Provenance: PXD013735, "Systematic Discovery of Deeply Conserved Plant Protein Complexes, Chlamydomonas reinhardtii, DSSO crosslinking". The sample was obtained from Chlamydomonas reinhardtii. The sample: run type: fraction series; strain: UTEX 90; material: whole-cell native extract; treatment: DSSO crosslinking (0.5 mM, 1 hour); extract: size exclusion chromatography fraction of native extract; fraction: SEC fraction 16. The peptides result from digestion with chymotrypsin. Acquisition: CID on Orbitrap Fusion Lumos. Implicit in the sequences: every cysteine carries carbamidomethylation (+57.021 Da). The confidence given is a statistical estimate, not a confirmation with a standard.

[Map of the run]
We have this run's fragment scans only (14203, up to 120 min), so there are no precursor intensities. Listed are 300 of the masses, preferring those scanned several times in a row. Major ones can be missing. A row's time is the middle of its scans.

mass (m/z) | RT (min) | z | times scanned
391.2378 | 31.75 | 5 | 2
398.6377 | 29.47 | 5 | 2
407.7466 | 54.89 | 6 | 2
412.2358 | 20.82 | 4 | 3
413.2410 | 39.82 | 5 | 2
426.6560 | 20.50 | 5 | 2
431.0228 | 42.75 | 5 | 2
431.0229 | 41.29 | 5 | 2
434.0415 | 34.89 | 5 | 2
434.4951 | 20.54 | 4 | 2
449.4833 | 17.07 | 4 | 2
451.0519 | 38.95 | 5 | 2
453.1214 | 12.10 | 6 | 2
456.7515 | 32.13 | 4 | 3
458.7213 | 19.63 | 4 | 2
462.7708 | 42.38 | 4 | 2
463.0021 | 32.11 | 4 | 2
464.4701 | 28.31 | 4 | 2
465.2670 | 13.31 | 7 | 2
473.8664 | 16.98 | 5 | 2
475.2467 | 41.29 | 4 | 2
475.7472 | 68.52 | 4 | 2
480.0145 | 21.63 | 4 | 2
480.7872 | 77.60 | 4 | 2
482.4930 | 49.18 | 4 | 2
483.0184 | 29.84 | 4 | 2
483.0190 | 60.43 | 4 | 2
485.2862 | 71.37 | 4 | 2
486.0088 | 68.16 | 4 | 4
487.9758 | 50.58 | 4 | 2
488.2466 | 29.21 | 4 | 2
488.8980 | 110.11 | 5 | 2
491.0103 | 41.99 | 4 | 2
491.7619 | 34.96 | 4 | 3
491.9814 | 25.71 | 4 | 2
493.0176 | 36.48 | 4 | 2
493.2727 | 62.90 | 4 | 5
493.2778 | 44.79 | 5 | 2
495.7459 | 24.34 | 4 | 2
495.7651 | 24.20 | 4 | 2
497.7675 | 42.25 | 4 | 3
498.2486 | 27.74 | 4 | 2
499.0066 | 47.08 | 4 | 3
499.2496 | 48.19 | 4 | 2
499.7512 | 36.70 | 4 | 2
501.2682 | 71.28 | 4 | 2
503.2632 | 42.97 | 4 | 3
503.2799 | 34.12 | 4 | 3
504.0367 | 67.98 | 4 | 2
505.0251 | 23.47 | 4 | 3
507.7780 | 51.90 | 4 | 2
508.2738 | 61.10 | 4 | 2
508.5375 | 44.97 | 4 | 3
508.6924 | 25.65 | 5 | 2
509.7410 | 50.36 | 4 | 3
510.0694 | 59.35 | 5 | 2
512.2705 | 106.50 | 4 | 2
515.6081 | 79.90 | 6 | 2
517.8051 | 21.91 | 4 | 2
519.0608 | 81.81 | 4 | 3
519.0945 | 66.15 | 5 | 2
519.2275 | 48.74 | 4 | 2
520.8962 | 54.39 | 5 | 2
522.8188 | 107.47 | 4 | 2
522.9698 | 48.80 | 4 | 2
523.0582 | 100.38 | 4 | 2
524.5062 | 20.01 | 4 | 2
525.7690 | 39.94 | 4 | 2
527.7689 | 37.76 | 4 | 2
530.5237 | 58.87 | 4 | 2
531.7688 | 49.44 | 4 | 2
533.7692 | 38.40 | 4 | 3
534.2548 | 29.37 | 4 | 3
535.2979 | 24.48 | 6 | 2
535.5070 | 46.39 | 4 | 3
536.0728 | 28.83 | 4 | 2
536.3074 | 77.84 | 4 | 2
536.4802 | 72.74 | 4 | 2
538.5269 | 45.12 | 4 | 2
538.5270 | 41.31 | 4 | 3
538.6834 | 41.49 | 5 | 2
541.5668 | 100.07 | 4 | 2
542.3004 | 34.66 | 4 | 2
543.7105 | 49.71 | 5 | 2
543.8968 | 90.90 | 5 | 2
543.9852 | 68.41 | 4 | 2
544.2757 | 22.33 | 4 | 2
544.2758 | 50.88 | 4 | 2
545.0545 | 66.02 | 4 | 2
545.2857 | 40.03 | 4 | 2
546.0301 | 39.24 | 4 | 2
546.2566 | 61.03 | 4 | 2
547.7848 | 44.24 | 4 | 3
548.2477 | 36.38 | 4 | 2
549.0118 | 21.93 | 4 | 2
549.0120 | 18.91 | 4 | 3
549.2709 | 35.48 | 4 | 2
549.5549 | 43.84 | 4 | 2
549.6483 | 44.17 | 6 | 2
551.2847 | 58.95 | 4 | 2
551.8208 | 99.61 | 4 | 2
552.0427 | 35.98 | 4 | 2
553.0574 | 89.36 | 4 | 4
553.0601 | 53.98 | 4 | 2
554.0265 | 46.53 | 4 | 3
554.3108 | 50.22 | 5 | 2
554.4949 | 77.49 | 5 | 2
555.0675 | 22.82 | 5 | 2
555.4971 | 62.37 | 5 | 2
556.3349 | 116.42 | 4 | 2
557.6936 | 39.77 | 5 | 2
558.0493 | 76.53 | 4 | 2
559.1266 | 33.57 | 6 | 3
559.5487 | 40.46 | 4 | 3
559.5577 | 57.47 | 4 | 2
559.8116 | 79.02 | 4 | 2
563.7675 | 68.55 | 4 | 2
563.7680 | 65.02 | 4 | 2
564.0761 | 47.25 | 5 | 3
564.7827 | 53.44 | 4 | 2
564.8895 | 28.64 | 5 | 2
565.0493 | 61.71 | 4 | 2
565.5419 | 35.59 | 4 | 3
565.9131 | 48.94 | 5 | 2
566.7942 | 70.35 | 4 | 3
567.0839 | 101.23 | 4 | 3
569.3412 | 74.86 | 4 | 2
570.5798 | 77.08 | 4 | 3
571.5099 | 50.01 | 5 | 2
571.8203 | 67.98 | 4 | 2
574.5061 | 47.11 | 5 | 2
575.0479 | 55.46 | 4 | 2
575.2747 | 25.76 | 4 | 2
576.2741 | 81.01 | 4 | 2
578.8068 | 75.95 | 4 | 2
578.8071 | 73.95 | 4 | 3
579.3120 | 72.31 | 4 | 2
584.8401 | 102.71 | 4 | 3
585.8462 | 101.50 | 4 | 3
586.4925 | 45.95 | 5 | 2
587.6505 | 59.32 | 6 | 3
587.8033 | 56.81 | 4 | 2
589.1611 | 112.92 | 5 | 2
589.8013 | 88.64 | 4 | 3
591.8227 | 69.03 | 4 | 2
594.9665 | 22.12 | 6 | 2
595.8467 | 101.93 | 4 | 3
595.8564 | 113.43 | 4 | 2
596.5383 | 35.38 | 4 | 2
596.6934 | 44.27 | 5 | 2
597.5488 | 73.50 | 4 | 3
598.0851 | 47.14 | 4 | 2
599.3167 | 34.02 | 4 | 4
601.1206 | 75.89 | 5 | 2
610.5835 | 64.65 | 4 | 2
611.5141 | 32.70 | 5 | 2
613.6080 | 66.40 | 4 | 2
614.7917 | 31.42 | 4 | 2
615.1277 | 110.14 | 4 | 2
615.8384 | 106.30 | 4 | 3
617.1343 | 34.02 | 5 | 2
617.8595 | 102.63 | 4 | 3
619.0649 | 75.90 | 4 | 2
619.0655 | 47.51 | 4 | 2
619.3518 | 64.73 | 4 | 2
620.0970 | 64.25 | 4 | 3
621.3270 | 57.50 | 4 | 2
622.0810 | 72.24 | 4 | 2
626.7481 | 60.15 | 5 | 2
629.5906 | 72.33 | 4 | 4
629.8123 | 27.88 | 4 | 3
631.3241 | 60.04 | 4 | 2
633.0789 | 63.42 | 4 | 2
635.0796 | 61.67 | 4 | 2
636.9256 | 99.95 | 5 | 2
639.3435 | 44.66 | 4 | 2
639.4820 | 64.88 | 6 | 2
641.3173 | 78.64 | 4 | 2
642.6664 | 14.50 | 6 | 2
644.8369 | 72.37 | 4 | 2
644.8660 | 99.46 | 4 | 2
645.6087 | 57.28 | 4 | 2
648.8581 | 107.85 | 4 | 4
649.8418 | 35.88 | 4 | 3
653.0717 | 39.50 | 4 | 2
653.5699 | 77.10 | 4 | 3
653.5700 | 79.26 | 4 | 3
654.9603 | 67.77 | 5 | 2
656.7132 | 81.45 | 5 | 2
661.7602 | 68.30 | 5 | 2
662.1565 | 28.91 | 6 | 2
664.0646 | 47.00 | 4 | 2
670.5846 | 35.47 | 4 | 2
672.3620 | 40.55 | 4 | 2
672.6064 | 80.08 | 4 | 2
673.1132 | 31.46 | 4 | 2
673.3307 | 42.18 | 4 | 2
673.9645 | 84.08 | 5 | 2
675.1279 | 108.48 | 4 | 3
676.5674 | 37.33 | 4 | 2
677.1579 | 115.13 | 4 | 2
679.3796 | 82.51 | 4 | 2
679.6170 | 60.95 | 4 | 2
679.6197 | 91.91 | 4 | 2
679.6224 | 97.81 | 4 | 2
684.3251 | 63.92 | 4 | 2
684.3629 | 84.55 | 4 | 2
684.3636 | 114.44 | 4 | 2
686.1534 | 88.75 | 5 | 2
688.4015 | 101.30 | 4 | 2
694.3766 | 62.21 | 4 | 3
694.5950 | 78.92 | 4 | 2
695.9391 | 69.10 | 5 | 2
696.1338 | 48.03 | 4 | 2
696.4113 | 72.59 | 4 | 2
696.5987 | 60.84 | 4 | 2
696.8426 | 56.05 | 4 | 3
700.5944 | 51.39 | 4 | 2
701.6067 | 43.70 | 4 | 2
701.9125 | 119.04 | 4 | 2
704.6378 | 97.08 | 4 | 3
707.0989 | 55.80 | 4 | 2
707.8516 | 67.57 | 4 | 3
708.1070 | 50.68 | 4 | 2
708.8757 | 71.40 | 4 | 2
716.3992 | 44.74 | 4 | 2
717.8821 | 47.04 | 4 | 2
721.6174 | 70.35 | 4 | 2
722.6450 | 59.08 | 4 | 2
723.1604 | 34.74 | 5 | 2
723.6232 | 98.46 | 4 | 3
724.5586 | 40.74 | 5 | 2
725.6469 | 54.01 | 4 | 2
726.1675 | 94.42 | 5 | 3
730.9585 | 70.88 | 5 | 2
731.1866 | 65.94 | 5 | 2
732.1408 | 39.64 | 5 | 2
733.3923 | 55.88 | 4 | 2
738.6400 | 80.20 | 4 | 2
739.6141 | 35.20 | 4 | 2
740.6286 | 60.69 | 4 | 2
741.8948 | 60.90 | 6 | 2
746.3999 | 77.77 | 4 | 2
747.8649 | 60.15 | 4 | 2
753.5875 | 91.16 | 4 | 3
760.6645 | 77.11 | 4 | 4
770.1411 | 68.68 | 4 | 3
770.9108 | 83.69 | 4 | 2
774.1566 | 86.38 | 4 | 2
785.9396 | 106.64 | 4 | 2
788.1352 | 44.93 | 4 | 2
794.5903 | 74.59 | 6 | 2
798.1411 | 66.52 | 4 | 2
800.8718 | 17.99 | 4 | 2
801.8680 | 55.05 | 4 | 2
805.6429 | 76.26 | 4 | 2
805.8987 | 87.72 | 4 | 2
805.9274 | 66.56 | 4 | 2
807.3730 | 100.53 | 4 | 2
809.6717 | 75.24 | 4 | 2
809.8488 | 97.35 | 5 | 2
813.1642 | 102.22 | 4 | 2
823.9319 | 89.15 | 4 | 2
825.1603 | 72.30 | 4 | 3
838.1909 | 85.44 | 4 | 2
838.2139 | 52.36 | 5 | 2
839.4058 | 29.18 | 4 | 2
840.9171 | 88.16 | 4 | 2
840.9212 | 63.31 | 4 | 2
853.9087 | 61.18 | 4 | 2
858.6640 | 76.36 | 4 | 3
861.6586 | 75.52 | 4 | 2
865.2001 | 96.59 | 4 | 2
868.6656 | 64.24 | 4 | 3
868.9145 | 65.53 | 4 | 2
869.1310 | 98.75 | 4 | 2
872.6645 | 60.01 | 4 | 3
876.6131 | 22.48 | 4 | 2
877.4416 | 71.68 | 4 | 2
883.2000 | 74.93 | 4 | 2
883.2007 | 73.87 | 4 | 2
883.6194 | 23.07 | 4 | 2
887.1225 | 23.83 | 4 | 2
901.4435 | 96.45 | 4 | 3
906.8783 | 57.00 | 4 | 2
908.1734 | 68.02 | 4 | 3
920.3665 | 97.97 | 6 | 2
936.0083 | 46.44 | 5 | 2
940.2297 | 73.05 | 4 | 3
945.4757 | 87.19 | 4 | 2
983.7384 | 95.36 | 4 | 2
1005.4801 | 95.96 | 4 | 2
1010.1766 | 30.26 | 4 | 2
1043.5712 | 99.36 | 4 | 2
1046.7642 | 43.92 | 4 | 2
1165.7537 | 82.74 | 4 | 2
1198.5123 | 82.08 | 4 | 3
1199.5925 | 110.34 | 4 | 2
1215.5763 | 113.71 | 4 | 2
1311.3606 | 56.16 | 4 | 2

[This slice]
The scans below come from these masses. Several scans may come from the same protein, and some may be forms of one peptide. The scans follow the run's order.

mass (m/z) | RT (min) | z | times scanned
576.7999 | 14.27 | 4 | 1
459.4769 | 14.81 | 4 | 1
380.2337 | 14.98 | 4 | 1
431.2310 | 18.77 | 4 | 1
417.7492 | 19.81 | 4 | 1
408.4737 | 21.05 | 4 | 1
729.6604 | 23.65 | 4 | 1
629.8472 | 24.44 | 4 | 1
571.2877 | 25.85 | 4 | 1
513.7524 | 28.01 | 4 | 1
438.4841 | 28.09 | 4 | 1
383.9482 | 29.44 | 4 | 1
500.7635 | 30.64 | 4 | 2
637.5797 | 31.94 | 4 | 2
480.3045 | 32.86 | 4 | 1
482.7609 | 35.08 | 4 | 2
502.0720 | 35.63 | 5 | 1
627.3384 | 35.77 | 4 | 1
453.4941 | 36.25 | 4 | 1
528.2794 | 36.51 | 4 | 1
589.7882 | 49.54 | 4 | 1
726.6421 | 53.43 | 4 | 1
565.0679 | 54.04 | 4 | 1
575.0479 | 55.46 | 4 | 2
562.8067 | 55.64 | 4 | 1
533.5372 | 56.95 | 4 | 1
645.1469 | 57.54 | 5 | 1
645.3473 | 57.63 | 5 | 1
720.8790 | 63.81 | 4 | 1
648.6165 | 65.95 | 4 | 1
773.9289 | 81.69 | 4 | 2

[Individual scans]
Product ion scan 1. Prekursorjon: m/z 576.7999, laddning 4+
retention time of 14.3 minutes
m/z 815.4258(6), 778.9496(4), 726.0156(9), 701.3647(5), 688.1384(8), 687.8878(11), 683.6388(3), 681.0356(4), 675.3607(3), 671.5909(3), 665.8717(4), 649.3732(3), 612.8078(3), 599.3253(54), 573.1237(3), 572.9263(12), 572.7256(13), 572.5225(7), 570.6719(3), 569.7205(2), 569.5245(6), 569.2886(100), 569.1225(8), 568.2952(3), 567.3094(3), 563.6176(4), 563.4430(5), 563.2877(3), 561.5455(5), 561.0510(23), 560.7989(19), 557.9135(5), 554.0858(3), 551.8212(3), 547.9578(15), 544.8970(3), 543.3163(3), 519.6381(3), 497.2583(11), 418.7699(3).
Leading candidate: no reliable match

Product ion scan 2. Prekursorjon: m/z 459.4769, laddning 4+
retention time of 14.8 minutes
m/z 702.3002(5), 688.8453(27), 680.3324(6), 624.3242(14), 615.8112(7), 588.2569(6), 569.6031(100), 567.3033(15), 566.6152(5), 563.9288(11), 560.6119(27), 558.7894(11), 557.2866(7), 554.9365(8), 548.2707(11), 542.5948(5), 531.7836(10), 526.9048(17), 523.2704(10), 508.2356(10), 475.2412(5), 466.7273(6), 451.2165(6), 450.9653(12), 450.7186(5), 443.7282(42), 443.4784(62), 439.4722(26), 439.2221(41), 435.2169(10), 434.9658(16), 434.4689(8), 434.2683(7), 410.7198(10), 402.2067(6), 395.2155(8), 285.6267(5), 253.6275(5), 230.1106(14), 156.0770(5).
Leading candidate: KKERYDEIANEM(+15.99)RH
Certainty: 99%
Alternatives: none
Protein: Elongation factor Tu, chloroplastic (CHLRE_12g498600v5, A0A2K3D3E1)
Peak identities: 156.0770 y1 | 230.1106 y3(2+) | 285.6267 y4-18(2+) | 395.2155 y3-64 | 402.2067 b6-17(2+) | 410.7198 b6(2+) | 443.4784 p-64(4+) | 443.7282 p-64(4+) 13C | 466.7273 b7-17(2+) | 475.2412 b7(2+) | 508.2356 y8(2+) | 523.2704 b8-17(2+) | 526.9048 y12(3+) | 531.7836 b8(2+) | 558.7894 b9-17(2+) | 560.6119 b13(3+) | 567.3033 b9(2+) | 569.6031 y13(3+) | 588.2569 y4 | 615.8112 b10-17(2+) | 624.3242 b10(2+) | 680.3324 b11-17(2+) | 688.8453 b11(2+) | 702.3002 y5

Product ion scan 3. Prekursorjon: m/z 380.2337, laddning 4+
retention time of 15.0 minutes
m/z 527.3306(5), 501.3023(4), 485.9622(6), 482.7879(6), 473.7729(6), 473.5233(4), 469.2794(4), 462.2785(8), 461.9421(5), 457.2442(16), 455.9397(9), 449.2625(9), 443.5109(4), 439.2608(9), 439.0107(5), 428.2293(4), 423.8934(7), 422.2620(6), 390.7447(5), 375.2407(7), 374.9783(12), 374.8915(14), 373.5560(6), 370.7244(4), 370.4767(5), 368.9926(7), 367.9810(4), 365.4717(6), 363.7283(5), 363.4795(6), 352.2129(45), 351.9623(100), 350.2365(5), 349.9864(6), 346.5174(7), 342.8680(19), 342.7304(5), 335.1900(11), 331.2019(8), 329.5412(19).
Leading candidate: LRRQPSPRPAARL
Certainty: 90%
Alternatives: none
Protein: Nucleoporin Nup133/Nup155-like N-terminal domain-containing protein (CHLRE_12g521750v5, A0A2K3D472)
Peak identities: 331.2019 b8(3+) | 351.9623 y12(4+) | 352.2129 y12(4+) 13C | 390.7447 y7(2+) | 482.7879 y9(2+) | 527.3306 y5

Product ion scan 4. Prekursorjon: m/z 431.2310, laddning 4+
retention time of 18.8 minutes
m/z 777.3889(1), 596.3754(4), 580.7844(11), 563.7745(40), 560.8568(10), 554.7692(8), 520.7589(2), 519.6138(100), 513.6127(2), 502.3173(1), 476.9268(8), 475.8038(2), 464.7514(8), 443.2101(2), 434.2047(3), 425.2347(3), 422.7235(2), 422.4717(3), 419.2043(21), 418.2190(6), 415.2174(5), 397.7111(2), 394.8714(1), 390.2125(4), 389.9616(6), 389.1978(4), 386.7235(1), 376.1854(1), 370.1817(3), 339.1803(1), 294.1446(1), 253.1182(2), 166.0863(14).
Leading candidate: KGTGGRNTGVSGRTVQF
Certainty: 90%
Alternatives: none
Protein: Pherophorin domain-containing protein (CHLRE_06g258800v5, A0A2K3DMI5)
Peak identities: 166.0863 y1 | 294.1446 y2 | 339.1803 b11(3+) | 376.1854 y3-17 | 389.1978 y7-17(2+) | 397.7111 y7(2+) | 415.2174 b9(2+) | 464.7514 b10(2+) | 476.9268 b15(3+) | 519.6138 b16(3+) | 777.3889 y7-17

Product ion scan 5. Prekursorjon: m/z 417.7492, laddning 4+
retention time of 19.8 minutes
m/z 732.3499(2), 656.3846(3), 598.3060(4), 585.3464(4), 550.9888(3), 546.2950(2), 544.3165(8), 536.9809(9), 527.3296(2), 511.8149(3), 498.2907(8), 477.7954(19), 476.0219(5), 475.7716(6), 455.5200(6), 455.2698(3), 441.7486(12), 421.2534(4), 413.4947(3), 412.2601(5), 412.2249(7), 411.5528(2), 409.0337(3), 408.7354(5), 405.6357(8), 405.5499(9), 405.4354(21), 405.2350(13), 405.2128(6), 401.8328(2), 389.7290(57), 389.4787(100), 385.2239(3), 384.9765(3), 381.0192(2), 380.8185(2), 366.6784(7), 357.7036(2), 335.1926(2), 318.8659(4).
Leading candidate: RRSSQVPALAGRTRL
Certainty: 90%
Alternatives: none
Protein: UDP-glucose:glycoprotein glucosyltransferase (CHLRE_05g233303v5, A0A2K3DRT8)
Peak identities: 318.8659 y9(3+) | 357.7036 b6(2+) | 413.4947 p-17(4+) | 441.7486 b8(2+) | 477.7954 y9(2+) | 498.2907 b9(2+) | 527.3296 y10(2+) | 585.3464 y5-17 | 598.3060 b5-17 | 656.3846 y6-17

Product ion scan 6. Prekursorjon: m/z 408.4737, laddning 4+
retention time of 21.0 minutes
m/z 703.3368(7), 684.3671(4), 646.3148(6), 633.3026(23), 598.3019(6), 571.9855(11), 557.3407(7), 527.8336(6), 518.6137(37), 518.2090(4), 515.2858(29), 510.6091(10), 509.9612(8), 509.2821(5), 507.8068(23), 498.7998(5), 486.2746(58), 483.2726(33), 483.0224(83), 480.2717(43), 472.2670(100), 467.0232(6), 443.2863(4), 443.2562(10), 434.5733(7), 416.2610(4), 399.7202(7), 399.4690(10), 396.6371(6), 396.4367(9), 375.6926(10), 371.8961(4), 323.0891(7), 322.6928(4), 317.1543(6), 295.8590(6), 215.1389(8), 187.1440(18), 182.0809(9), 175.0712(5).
Leading candidate: SSEDVVEGKKAARAAL
Certainty: 90%
Alternatives: none
Protein: starch synthase (CHLRE_06g282000v5, A0A2K3DPQ2)
Peak identities: 175.0712 b2 | 295.8590 y9(3+) | 371.8961 y11(3+) | 443.2562 y13(3+) | 443.2863 y9(2+) | 486.2746 y14(3+) | 498.7998 y10-18(2+) | 507.8068 y10(2+) | 515.2858 y15(3+) | 518.2090 b5 | 557.3407 y11(2+)

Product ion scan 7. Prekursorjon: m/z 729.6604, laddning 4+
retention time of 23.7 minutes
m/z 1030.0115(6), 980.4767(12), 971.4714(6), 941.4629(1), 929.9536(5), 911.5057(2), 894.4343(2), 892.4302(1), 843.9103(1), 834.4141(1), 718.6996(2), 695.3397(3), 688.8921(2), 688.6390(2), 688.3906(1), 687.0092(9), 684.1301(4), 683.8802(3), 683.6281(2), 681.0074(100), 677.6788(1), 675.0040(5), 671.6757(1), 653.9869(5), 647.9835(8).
Leading candidate: ALPKKAKVVVVDGDTDGKSKTGAKEVQF
Certainty: 60%
Alternatives: none
Protein: Uncharacterized protein (CHLRE_02g081250v5, A0A2K3E0L8), if the peptide is right
Peak identities: 683.6281 y26(4+) | 683.8802 y26(4+) 13C | 684.1301 y26(4+) 13C2 | 834.4141 y16(2+) | 941.4629 y18(2+)

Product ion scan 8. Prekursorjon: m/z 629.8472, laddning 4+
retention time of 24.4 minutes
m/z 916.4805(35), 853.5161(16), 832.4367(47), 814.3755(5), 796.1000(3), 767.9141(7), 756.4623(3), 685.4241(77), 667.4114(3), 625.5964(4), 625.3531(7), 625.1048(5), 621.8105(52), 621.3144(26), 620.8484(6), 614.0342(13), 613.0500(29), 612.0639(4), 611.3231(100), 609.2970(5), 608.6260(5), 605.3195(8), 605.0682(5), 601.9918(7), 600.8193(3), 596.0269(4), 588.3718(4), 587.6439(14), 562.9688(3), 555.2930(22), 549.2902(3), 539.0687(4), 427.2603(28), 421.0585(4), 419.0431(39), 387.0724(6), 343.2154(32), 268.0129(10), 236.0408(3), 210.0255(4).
Leading candidate: GAPKAAKAEEPKQVEEPAPAKVGTL
Certainty: 60%
Alternatives: none
Protein: Uncharacterized protein (CHLRE_02g081250v5, A0A2K3E0L8), if the peptide is right
Peak identities: 343.2154 y7(2+) | 427.2603 y9(2+) | 555.2930 b16(3+) | 587.6439 b17(3+) | 588.3718 y6 | 611.3231 b18(3+) | 625.5964 p-17(4+) | 667.4114 y7-18 | 685.4241 y7 | 756.4623 y8 | 767.9141 b15(2+) | 832.4367 b16(2+) | 853.5161 y9 | 916.4805 b18(2+)

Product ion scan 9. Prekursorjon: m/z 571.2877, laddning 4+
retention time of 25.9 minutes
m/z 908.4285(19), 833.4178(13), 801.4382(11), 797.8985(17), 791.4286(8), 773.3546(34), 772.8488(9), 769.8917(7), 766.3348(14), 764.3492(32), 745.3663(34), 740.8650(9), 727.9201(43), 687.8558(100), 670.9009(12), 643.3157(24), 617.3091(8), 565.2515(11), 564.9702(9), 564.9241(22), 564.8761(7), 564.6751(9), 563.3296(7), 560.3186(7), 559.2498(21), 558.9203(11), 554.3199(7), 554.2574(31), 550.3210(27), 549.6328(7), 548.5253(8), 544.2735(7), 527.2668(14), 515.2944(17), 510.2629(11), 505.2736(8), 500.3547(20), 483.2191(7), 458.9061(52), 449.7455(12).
Leading candidate: RLM(+15.99)AEAGYPEESCKRVEKL
Certainty: 60%
Alternatives: none
Protein: Uncharacterized protein (CHLRE_07g345500v5, A0A2K3DKY9), if the peptide is right
Peak identities: 458.9061 y11(3+) | 559.2498 b10-17(2+) | 617.3091 b5 | 687.8558 y11(2+) | 745.3663 b7 | 797.8985 y13(2+) | 833.4178 y14(2+) | 908.4285 b8

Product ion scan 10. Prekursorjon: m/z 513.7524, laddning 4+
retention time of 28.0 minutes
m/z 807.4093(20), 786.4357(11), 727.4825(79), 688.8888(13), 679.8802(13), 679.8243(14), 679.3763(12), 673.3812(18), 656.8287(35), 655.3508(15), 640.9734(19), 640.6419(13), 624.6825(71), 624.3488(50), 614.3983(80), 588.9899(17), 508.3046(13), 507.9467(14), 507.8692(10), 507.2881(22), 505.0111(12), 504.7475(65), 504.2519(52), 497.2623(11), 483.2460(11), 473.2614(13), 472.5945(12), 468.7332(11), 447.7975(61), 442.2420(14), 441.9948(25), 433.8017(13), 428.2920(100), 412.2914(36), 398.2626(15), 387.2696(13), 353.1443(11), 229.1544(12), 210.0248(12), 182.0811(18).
Leading candidate: unknown

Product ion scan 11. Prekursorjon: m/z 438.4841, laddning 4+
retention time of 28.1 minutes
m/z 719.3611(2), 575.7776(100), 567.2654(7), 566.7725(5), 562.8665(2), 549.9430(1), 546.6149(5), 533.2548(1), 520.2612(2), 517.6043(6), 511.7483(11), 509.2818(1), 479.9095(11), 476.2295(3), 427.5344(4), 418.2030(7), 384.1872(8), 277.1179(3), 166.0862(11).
Leading candidate: ISIPSVKDPSM(+15.99)APAGKH
Certainty: 75%
Alternatives: none
Protein: Amine oxidase domain-containing protein (CHLRE_16g674950v5, A8J3K3), if the peptide is right
Peak identities: 479.9095 y14(3+) | 509.2818 y5 | 517.6043 y15(3+) | 546.6149 y16(3+) | 719.3611 y14(2+)

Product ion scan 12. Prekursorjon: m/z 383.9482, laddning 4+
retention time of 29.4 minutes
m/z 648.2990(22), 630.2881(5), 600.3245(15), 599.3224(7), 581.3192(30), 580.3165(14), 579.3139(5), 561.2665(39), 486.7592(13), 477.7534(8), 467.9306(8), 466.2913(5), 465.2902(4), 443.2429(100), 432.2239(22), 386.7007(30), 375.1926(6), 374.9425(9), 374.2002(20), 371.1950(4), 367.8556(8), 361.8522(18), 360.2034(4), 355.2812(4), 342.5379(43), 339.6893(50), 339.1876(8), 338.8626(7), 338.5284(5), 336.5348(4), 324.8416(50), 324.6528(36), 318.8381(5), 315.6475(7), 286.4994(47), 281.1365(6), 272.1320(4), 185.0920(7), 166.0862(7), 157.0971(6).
Leading candidate: TKVRGDDISELHY
Certainty: 90%
Alternatives: none
Protein: Proteasome subunit beta (CHLRE_10g461950v5, A8I1A7)
Peak identities: 272.1320 y4-18(2+) | 281.1365 y4(2+) | 315.6475 y5-18(2+) | 324.6528 y5(2+) | 324.8416 b9(3+) | 367.8556 b10(3+) | 386.7007 b7(2+) | 432.2239 y3 | 443.2429 b8(2+) | 477.7534 b9-18(2+) | 486.7592 b9(2+) | 561.2665 y4 | 630.2881 y5-18 | 648.2990 y5

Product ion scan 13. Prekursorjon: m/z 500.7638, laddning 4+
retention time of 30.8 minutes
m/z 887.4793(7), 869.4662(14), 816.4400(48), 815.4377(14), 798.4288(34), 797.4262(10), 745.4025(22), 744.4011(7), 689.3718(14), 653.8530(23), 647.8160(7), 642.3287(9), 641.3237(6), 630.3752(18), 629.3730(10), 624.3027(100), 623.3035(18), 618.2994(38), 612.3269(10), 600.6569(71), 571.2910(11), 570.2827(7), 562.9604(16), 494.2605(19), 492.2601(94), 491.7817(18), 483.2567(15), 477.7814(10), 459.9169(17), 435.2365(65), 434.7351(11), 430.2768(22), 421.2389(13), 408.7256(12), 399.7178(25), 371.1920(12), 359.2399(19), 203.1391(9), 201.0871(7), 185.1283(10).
Leading candidate: VLPKPIKGGDGDEAEAKEF
Certainty: 60%
Alternatives: none
Protein: H/ACA ribonucleoprotein complex subunit 2 (CHLRE_16g690500v5, A8JB67), if the peptide is right
Peak identities: 459.9169 b14(3+) | 494.2605 y4 | 612.3269 b18(3+) | 623.3035 y5 | 653.8530 b13(2+) | 689.3718 b14(2+)

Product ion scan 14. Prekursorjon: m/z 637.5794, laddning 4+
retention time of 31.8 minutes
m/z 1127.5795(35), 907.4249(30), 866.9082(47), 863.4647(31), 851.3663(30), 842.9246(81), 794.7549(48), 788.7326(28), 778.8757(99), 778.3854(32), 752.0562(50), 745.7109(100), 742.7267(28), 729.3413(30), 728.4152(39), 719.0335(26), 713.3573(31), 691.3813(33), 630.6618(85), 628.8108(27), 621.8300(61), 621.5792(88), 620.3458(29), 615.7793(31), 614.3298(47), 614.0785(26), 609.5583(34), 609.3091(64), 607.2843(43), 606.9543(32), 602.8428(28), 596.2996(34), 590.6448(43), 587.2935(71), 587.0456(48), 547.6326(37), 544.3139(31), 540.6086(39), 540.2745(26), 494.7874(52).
Leading candidate: IAQHQAEEGEHINVKTAANLVKM(+15.99)
Certainty: 99%
Alternatives: none
Protein: Proteasome subunit beta (CHLRE_06g279000v5, A0A2K3DPH8)
Peak identities: 547.6326 y15(3+) | 590.6448 y16(3+) | 602.8428 y11(2+) | 609.3091 y22(4+) | 609.5583 y22(4+) 13C | 615.7793 b11(2+) | 620.3458 y5 | 621.5792 p-64(4+) | 621.8300 p-64(4+) 13C | 691.3813 y6 | 719.0335 b20(3+) | 729.3413 b13(2+) | 745.7109 y20(3+) | 752.0562 b21(3+) | 778.3854 b7 | 778.8757 b14(2+) | 794.7549 b22(3+) | 842.9246 b15(2+) | 863.4647 y8 | 907.4249 b8 | 1127.5795 b21(2+)

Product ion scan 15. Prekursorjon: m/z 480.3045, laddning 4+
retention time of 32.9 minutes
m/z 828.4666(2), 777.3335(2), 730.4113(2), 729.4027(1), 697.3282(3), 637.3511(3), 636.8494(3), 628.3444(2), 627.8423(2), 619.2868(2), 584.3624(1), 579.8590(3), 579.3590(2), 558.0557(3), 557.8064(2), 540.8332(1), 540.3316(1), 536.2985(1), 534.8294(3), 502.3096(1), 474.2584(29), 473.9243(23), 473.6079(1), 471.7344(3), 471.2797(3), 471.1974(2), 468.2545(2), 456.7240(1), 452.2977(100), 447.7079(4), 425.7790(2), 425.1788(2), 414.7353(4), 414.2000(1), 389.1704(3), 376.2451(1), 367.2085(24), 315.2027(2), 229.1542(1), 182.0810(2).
Leading candidate: KKAVPNIVVGTPGRIKQL
Certainty: 60%
Alternatives: none
Protein: RNA helicase (CHLRE_17g719000v5, A8JIJ1), if the peptide is right
Peak identities: 376.2451 b7(2+) | 425.7790 b8(2+) | 534.8294 y10(2+) | 584.3624 y11(2+)

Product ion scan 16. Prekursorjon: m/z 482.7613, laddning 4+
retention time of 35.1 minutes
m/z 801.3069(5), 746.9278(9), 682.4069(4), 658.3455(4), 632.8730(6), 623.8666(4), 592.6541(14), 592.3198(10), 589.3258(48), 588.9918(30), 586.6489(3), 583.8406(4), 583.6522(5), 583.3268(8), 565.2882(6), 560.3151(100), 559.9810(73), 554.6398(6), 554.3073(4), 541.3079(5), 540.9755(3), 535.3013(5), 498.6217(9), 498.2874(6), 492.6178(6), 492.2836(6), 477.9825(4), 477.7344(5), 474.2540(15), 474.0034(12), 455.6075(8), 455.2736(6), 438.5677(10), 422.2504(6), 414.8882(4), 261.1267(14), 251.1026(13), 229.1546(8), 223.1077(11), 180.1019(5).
Leading candidate: YSGQEVVNLKGEKIQVH
Certainty: 90%
Alternatives: none
Protein: Elongation factor Tu, chloroplastic (CHLRE_12g498600v5, A0A2K3D3E1)
Peak identities: 223.1077 a2 | 251.1026 b2 | 422.2504 y11(3+) | 455.2736 y12(3+) | 455.6075 y12(3+) 13C | 498.2874 y13(3+) | 498.6217 y13(3+) 13C | 540.9755 y14(3+) | 541.3079 y14(3+) 13C | 559.9810 y15(3+) | 560.3151 y15(3+) 13C | 588.9918 y16(3+) | 589.3258 y16(3+) 13C | 623.8666 y11-18(2+) | 632.8730 y11(2+) | 682.4069 y12(2+) | 746.9278 y13(2+)

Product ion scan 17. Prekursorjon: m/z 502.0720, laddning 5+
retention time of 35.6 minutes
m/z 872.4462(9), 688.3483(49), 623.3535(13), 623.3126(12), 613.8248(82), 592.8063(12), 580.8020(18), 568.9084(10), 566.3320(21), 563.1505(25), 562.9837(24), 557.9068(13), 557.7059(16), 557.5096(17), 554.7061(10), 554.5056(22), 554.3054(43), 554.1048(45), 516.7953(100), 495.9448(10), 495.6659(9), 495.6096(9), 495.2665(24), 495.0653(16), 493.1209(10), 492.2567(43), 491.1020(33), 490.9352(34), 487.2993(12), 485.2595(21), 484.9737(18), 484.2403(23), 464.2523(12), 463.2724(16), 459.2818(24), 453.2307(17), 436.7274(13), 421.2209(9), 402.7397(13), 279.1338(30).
Leading candidate: KQVM(+15.99)EEKVTATNVDIARVAPKY
Certainty: 90%
Alternatives: none
Protein: Proteasome subunit alpha type (CHLRE_17g724350v5, A8J6K9)
Peak identities: 402.7397 y7(2+) | 421.2209 b11(3+) | 459.2818 y8(2+) | 492.2567 b13(3+) | 516.7953 y9(2+) | 566.3320 y10(2+) | 580.8020 b10(2+) | 623.3535 y11(2+) | 688.3483 b12(2+)

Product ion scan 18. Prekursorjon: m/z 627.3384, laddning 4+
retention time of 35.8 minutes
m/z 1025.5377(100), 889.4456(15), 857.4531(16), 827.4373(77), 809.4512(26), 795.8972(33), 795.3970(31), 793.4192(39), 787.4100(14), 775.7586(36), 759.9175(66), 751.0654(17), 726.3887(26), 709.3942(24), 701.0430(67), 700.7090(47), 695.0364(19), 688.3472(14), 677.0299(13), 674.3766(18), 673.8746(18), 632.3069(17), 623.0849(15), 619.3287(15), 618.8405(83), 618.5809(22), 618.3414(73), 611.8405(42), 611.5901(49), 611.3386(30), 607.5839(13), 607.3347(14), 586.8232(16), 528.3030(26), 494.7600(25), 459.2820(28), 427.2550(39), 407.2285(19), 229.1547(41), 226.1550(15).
Leading candidate: KQVM(+15.99)EEKVTATNVDIARVAPKY
Certainty: 99%
Alternatives: none
Protein: Proteasome subunit alpha type (CHLRE_17g724350v5, A8J6K9)
Peak identities: 407.2285 y3 | 459.2820 y8(2+) | 494.7600 b8(2+) | 611.3386 p-64(4+) | 611.5901 p-64(4+) 13C | 611.8405 p-64(4+) 13C2 | 623.0849 p-17(4+) | 632.3069 b5 | 673.8746 y12(2+) | 674.3766 y12(2+) 13C | 677.0299 b18(3+) | 688.3472 b12(2+) | 700.7090 b19(3+) | 701.0430 b19(3+) 13C | 709.3942 y13(2+) | 759.9175 y14(2+) | 775.7586 b21(3+) | 793.4192 y21(3+) | 795.3970 b14(2+) | 795.8972 b14(2+) 13C | 809.4512 y15(2+) | 889.4456 b7

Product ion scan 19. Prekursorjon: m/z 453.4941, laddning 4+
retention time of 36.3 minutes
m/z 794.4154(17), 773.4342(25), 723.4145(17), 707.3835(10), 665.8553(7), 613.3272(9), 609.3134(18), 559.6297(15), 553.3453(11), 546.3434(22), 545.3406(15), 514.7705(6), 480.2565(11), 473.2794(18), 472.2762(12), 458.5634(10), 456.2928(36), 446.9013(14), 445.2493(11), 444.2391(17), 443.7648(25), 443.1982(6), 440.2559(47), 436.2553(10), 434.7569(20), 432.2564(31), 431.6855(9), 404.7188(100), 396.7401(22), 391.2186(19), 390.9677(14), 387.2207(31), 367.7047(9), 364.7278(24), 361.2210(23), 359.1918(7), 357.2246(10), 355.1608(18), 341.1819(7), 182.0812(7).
Leading candidate: unknown

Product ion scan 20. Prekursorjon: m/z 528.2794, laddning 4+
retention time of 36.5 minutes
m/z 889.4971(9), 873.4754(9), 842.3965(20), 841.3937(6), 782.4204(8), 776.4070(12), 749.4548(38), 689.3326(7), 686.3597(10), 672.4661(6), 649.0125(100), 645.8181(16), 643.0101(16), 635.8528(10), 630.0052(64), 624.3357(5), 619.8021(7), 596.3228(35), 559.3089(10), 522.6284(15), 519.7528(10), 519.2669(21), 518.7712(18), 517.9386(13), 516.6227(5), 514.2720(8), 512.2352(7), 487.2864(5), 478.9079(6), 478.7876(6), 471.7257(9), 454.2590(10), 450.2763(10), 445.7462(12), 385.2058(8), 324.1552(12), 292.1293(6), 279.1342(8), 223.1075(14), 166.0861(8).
Leading candidate: KITTDPEERTTVKSSITGF
Certainty: 90%
Alternatives: none
Protein: Cyanobacterial aminoacyl-tRNA synthetase CAAD domain-containing protein (CHLRE_12g550702v5, A8JHG4)
Peak identities: 166.0861 y1 | 223.1075 y2 | 324.1552 y3 | 517.9386 y14(3+) | 559.3089 b5 | 596.3228 b16(3+) | 630.0052 b17(3+) | 649.0125 b18(3+) | 686.3597 b12(2+) | 776.4070 y14(2+)

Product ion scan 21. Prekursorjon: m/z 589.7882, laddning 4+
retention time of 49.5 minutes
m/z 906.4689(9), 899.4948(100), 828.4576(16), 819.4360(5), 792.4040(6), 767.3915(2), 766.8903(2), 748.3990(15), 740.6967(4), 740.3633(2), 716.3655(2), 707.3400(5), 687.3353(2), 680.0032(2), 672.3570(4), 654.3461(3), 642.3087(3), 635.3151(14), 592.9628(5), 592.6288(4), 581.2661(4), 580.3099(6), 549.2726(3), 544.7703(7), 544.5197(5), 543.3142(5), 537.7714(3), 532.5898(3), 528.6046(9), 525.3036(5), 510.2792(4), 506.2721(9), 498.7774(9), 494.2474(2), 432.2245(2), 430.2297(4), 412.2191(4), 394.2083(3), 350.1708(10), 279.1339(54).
Leading candidate: HVTQDGWTKVRGDDISELHY
Certainty: 90%
Alternatives: none
Protein: Proteasome subunit beta (CHLRE_10g461950v5, A8I1A7)
Peak identities: 432.2245 y3 | 494.2474 b13(3+) | 532.5898 b14(3+) | 581.2661 b5 | 592.6288 y15(3+) | 592.9628 y15(3+) 13C | 642.3087 b17(3+) | 680.0032 b18(3+) | 707.3400 y18(3+) | 716.3655 y12(2+) | 740.3633 y19(3+) | 740.6967 y19(3+) 13C | 766.8903 y13(2+) | 767.3915 y13(2+) 13C

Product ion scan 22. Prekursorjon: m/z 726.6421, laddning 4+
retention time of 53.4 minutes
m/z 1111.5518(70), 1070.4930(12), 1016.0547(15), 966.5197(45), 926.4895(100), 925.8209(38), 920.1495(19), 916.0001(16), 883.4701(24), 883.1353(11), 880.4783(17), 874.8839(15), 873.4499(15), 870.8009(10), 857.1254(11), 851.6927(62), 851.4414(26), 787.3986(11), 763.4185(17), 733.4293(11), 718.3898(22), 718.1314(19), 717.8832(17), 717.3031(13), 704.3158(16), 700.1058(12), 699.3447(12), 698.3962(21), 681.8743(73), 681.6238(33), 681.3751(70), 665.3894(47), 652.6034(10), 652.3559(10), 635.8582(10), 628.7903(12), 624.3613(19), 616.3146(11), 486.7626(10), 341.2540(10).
Leading candidate: KQVMEEKVTATNVDIARVAPKYHLY
Certainty: 90%
Alternatives: none
Protein: Proteasome subunit alpha type (CHLRE_17g724350v5, A8J6K9)
Peak identities: 486.7626 b8(2+) | 616.3146 b5 | 763.4185 y20(3+) | 787.3986 b14(2+) | 873.4499 b7 | 880.4783 y15(2+) | 883.1353 y23(3+) | 883.4701 y23(3+) 13C | 916.0001 y16(2+) | 925.8209 y24(3+) | 966.5197 y17(2+) | 1016.0547 y18(2+)

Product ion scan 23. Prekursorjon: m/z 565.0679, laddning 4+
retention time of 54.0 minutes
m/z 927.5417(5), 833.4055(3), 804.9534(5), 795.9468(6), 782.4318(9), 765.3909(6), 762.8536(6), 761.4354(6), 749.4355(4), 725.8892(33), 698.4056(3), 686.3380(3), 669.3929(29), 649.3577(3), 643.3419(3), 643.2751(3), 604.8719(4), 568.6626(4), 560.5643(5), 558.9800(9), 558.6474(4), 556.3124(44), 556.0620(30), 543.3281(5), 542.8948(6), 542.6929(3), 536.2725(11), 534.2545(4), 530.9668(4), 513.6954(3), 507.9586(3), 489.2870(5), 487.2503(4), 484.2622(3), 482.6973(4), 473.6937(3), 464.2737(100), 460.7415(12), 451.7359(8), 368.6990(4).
Leading candidate: AVEKRITSPLLEPSSIEKIM(+15.99)
Certainty: 90%
Alternatives: none
Protein: Proteasome subunit alpha type (CHLRE_17g724350v5, A8J6K9)
Peak identities: 368.6990 y6(2+) | 451.7359 y8-18(2+) | 460.7415 y8(2+) | 507.9586 b14(3+) | 536.2725 y4 | 560.5643 p-18(4+) | 604.8719 b11(2+) | 649.3577 y5 | 669.3929 b12(2+) | 761.4354 b14(2+) | 795.9468 b15-18(2+) | 804.9534 b15(2+)

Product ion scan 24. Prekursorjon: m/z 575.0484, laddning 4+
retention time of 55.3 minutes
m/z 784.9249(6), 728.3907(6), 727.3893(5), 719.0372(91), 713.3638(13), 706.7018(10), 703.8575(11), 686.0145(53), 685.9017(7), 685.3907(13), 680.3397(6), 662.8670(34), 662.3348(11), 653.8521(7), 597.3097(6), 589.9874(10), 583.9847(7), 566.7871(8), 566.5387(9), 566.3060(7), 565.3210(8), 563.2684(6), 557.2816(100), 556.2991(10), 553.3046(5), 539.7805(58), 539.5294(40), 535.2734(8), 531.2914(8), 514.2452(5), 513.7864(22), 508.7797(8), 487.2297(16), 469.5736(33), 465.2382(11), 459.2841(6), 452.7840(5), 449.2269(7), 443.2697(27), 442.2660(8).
Leading candidate: AAVARNM(+15.99)NESLKVPEFRVSY
Certainty: 85%
Alternatives: none
Protein: Dihydrolipoamide acetyltransferase component of pyruvate dehydrogenase complex (CHLRE_03g158900v5, A0A2K3DW88)
Peak identities: 449.2269 y7(2+) | 487.2297 b9(2+) | 539.5294 y18(4+) | 539.7805 y18(4+) 13C | 565.3210 b6-18 | 566.3060 b6-17 | 662.3348 y16(3+) | 662.8670 y11(2+) | 686.0145 y17(3+) | 719.0372 y18(3+) | 727.3893 y12(2+)

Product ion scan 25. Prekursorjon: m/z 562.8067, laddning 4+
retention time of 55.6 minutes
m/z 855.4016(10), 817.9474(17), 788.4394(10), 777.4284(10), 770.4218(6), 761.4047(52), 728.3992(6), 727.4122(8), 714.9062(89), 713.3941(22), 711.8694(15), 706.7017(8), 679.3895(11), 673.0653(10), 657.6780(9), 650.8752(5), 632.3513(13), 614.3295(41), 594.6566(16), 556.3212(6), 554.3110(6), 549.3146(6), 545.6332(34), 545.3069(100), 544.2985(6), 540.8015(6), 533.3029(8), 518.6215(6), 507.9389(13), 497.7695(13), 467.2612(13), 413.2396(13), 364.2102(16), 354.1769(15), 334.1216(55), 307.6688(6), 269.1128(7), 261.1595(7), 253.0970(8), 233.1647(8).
Leading candidate: AGRVEQGVVKPGDEVIFLPTH
Certainty: 90%
Alternatives: none
Protein: Elongation factor Tu, chloroplastic (CHLRE_12g498600v5, A0A2K3D3E1)
Peak identities: 307.6688 y5(2+) | 354.1769 y3 | 364.2102 y6(2+) | 467.2612 y4 | 507.9389 b15(3+) | 545.6332 b16(3+) | 594.6566 b17(3+) | 614.3295 y5 | 632.3513 b18(3+) | 711.8694 b14(2+) | 727.4122 y6 | 761.4047 b15(2+) | 817.9474 b16(2+)

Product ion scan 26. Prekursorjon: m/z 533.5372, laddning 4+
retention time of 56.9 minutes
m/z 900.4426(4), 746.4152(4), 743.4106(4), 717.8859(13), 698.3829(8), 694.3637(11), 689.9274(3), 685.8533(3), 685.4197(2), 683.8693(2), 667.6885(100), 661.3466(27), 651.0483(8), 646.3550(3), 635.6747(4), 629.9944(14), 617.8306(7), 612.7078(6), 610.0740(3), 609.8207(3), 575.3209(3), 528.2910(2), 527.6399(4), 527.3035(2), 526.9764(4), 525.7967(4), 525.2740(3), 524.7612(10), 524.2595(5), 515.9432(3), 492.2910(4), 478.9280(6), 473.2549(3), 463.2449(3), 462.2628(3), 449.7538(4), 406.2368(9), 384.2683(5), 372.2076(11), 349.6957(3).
Leading candidate: YDPLKKETNLNAPAIKEW as its M+1 isotope
Certainty: 60%
Alternatives: none
Protein: 30S ribosomal protein S16, chloroplastic (CHLRE_12g494450v5, A8JDN8), if the peptide is right
Peak identities: 372.2076 y6(2+) | 463.2449 b12(3+) | 575.3209 y4 | 646.3550 y5 | 685.8533 b12-17(2+) | 694.3637 b12(2+) | 743.4106 y6

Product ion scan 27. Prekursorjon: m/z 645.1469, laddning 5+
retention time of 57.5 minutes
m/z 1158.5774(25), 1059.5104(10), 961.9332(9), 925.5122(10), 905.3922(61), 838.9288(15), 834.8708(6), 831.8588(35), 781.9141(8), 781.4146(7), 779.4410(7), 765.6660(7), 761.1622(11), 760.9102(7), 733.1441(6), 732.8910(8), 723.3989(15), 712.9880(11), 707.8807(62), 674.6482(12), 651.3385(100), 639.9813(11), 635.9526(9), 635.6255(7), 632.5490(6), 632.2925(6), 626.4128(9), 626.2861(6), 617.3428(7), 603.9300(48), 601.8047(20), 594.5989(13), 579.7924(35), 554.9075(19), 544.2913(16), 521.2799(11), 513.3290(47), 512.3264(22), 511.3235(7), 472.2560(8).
Leading candidate: STLKQVM(+15.99)EEKVTATNVDIARVAPKYHLY as its M+1 isotope
Certainty: 60%
Alternatives: none
Protein: Proteasome subunit alpha type (CHLRE_17g724350v5, A8J6K9), if the peptide is right
Peak identities: 723.3989 y12(2+) | 781.9141 b14(2+) | 838.9288 b15(2+)

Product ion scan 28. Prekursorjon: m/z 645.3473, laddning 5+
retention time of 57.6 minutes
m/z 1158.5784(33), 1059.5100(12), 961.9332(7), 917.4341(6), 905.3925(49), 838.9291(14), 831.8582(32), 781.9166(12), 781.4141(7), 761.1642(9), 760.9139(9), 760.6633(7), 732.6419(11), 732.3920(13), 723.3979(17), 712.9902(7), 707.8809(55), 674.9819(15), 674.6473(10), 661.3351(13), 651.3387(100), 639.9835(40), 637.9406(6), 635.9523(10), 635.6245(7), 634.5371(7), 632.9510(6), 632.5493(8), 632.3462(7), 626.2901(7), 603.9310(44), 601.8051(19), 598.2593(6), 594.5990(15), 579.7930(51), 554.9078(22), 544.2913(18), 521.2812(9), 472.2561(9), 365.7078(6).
Leading candidate: STLKQVM(+15.99)EEKVTATNVDIARVAPKYHLY as its M+2 isotope
Certainty: 60%
Alternatives: none
Protein: Proteasome subunit alpha type (CHLRE_17g724350v5, A8J6K9), if the peptide is right
Peak identities: 723.3979 y12(2+) | 781.9166 b14(2+) | 838.9291 b15(2+)

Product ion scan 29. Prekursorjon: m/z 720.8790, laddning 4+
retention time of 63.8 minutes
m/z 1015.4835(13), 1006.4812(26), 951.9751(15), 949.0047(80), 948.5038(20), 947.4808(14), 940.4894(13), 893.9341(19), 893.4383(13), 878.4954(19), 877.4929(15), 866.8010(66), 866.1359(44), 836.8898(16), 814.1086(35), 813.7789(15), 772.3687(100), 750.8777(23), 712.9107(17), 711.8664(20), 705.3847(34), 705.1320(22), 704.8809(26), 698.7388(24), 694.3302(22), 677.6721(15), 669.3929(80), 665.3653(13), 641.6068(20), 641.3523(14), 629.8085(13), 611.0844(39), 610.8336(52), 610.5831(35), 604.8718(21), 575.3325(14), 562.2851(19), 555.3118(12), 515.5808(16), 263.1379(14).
Against scan 23, the neutral mass is about 623.24 Da heavier. Recurring here: that scan's b11(2+) and b12(2+). Moved by the same mass, divided by the ion's charge: that scan's y8(2+) to 772.3687 (y13(2+) here).
Leading candidate: AVEKRITSPLLEPSSIEKIM(+15.99)EIDEH
Certainty: 60%
Alternatives: none
Protein: Proteasome subunit alpha type (CHLRE_17g724350v5, A8J6K9), if the peptide is right
Peak identities: 604.8718 b11(2+) | 669.3929 b12(2+) | 704.8809 p-64(4+) | 705.1320 p-64(4+) 13C | 705.3847 p-64(4+) 13C2 | 772.3687 y13(2+) | 836.8898 y14(2+) | 866.1359 b23(3+) | 893.4383 y15(2+) | 893.9341 y15(2+) 13C

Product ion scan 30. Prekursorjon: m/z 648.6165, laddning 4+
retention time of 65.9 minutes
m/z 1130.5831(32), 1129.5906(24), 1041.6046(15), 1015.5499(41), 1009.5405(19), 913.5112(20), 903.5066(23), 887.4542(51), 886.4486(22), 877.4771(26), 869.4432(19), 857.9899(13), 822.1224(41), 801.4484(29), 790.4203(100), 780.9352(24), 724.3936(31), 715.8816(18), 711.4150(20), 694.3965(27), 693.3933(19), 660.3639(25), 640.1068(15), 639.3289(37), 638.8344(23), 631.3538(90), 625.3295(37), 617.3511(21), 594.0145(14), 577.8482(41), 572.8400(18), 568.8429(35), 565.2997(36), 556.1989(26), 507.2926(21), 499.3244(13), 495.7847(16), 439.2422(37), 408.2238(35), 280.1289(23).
Leading candidate: KIVKDFTAQIQTLDIPGEVKKGY
Certainty: 60%
Alternatives: none
Protein: Elongation factor Tu, chloroplastic (CHLRE_12g498600v5, A0A2K3D3E1), if the peptide is right
Peak identities: 439.2422 y8(2+) | 495.7847 y9(2+) | 507.2926 b9-18(2+) | 572.8400 b10(2+) | 660.3639 y12(2+) | 715.8816 y13-17(2+) | 724.3936 y13(2+) | 780.9352 y14(2+) | 801.4484 b14(2+) | 857.9899 b15(2+) | 877.4771 y8

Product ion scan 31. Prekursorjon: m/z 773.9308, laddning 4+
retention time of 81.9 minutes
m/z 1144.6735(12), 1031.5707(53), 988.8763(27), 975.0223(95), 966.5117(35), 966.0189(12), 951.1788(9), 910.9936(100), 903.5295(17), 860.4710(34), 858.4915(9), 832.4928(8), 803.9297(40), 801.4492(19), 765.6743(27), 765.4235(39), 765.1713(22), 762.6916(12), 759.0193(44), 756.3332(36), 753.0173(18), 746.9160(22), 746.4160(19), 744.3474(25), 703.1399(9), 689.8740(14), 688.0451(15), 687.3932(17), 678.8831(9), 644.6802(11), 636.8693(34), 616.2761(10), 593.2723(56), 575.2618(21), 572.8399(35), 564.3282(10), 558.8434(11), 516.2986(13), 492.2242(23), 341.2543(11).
Leading candidate: KIVKDFTAQIQTLDIPGEVKKGYSPIGF
Certainty: 90%
Alternatives: none
Protein: Elongation factor Tu, chloroplastic (CHLRE_12g498600v5, A0A2K3D3E1)
Peak identities: 341.2543 b3 | 516.2986 b9(2+) | 564.3282 b10-17(2+) | 572.8399 b10(2+) | 636.8693 b11(2+) | 678.8831 b12-17(2+) | 687.3932 b12(2+) | 688.0451 y19(3+) | 689.8740 y13(2+) | 746.4160 y14(2+) | 746.9160 y14(2+) 13C | 801.4492 b14(2+) | 803.9297 y15(2+) | 832.4928 b7 | 860.4710 y16(2+) | 903.5295 b8 | 910.9936 y17(2+) | 951.1788 y26(3+) | 966.0189 y18-18(2+) | 966.5117 y18-17(2+) | 975.0223 y18(2+) | 988.8763 y27(3+) | 1031.5707 p(3+) | 1144.6735 b10

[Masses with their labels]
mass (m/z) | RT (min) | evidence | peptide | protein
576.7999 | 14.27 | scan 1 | no label | -
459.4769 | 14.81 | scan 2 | KKERYDEIANEM(+15.99)RH | Elongation factor Tu, chloroplastic (A0A2K3D3E1)
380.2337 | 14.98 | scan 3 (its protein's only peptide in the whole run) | LRRQPSPRPAARL | Nucleoporin Nup133/Nup155-like N-terminal domain-containing protein (A0A2K3D472) (rests on one peptide)
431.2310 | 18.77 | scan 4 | KGTGGRNTGVSGRTVQF | Pherophorin domain-containing protein (A0A2K3DMI5)
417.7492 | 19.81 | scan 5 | RRSSQVPALAGRTRL | UDP-glucose:glycoprotein glucosyltransferase (A0A2K3DRT8)
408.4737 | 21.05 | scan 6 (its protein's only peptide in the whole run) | SSEDVVEGKKAARAAL | starch synthase (A0A2K3DPQ2) (rests on one peptide)
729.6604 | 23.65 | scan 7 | ALPKKAKVVVVDGDTDGKSKTGAKEVQF (uncertain) | Uncharacterized protein (A0A2K3E0L8), if the peptide is right
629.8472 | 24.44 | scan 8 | GAPKAAKAEEPKQVEEPAPAKVGTL (uncertain) | Uncharacterized protein (A0A2K3E0L8), if the peptide is right
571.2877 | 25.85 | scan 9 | RLM(+15.99)AEAGYPEESCKRVEKL (uncertain) | Uncharacterized protein (A0A2K3DKY9), if the peptide is right
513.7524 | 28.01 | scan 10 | no label | -
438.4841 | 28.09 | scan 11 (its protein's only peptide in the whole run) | ISIPSVKDPSM(+15.99)APAGKH (uncertain) | Amine oxidase domain-containing protein (A8J3K3), if the peptide is right (rests on one peptide)
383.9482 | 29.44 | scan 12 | TKVRGDDISELHY | Proteasome subunit beta (A8I1A7)
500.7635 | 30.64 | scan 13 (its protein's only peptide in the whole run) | VLPKPIKGGDGDEAEAKEF (uncertain) | H/ACA ribonucleoprotein complex subunit 2 (A8JB67), if the peptide is right (rests on one peptide)
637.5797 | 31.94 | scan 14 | IAQHQAEEGEHINVKTAANLVKM(+15.99) | Proteasome subunit beta (A0A2K3DPH8)
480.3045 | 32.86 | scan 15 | KKAVPNIVVGTPGRIKQL (uncertain) | RNA helicase (A8JIJ1), if the peptide is right
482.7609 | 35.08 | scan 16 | YSGQEVVNLKGEKIQVH | Elongation factor Tu, chloroplastic (A0A2K3D3E1)
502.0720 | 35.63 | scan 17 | KQVM(+15.99)EEKVTATNVDIARVAPKY | Proteasome subunit alpha type (A8J6K9)
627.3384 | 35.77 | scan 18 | KQVM(+15.99)EEKVTATNVDIARVAPKY | Proteasome subunit alpha type (A8J6K9)
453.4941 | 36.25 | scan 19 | no label | -
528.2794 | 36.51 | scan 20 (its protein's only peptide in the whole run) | KITTDPEERTTVKSSITGF | Cyanobacterial aminoacyl-tRNA synthetase CAAD domain-containing protein (A8JHG4) (rests on one peptide)
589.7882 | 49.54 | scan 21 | HVTQDGWTKVRGDDISELHY | Proteasome subunit beta (A8I1A7)
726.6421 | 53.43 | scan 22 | KQVMEEKVTATNVDIARVAPKYHLY | Proteasome subunit alpha type (A8J6K9)
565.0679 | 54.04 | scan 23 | AVEKRITSPLLEPSSIEKIM(+15.99) | Proteasome subunit alpha type (A8J6K9)
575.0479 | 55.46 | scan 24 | AAVARNM(+15.99)NESLKVPEFRVSY | Dihydrolipoamide acetyltransferase component of pyruvate dehydrogenase complex (A0A2K3DW88)
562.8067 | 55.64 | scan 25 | AGRVEQGVVKPGDEVIFLPTH | Elongation factor Tu, chloroplastic (A0A2K3D3E1)
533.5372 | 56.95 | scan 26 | YDPLKKETNLNAPAIKEW as its M+1 isotope (uncertain) | 30S ribosomal protein S16, chloroplastic (A8JDN8), if the peptide is right
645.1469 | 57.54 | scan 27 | STLKQVM(+15.99)EEKVTATNVDIARVAPKYHLY as its M+1 isotope (uncertain) | Proteasome subunit alpha type (A8J6K9), if the peptide is right
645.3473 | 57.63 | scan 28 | STLKQVM(+15.99)EEKVTATNVDIARVAPKYHLY as its M+2 isotope (uncertain) | Proteasome subunit alpha type (A8J6K9), if the peptide is right
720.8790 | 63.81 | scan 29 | AVEKRITSPLLEPSSIEKIM(+15.99)EIDEH (uncertain) | Proteasome subunit alpha type (A8J6K9), if the peptide is right
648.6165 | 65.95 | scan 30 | KIVKDFTAQIQTLDIPGEVKKGY (uncertain) | Elongation factor Tu, chloroplastic (A0A2K3D3E1), if the peptide is right
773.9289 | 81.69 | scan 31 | KIVKDFTAQIQTLDIPGEVKKGYSPIGF | Elongation factor Tu, chloroplastic (A0A2K3D3E1)

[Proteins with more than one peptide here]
- Scans 2, 16, 25 and 31: 4 peptides of Elongation factor Tu, chloroplastic (CHLRE_12g498600v5, A0A2K3D3E1). These scans cover residues 209-222, 261-277, 316-336 and 393-420 of its 502 residues. Scan 30 may belong here too.
- Scans 12 and 21: 2 peptides of Proteasome subunit beta (CHLRE_10g461950v5, A8I1A7). These scans cover residues 237-256 of its 273 residues.
- Scans 17, 18, 22 and 23: 3 peptides of Proteasome subunit alpha type (CHLRE_17g724350v5, A8J6K9). These scans cover residues 49-68 and 205-229 of its 241 residues. Scans 27, 28 and 29 may belong here too.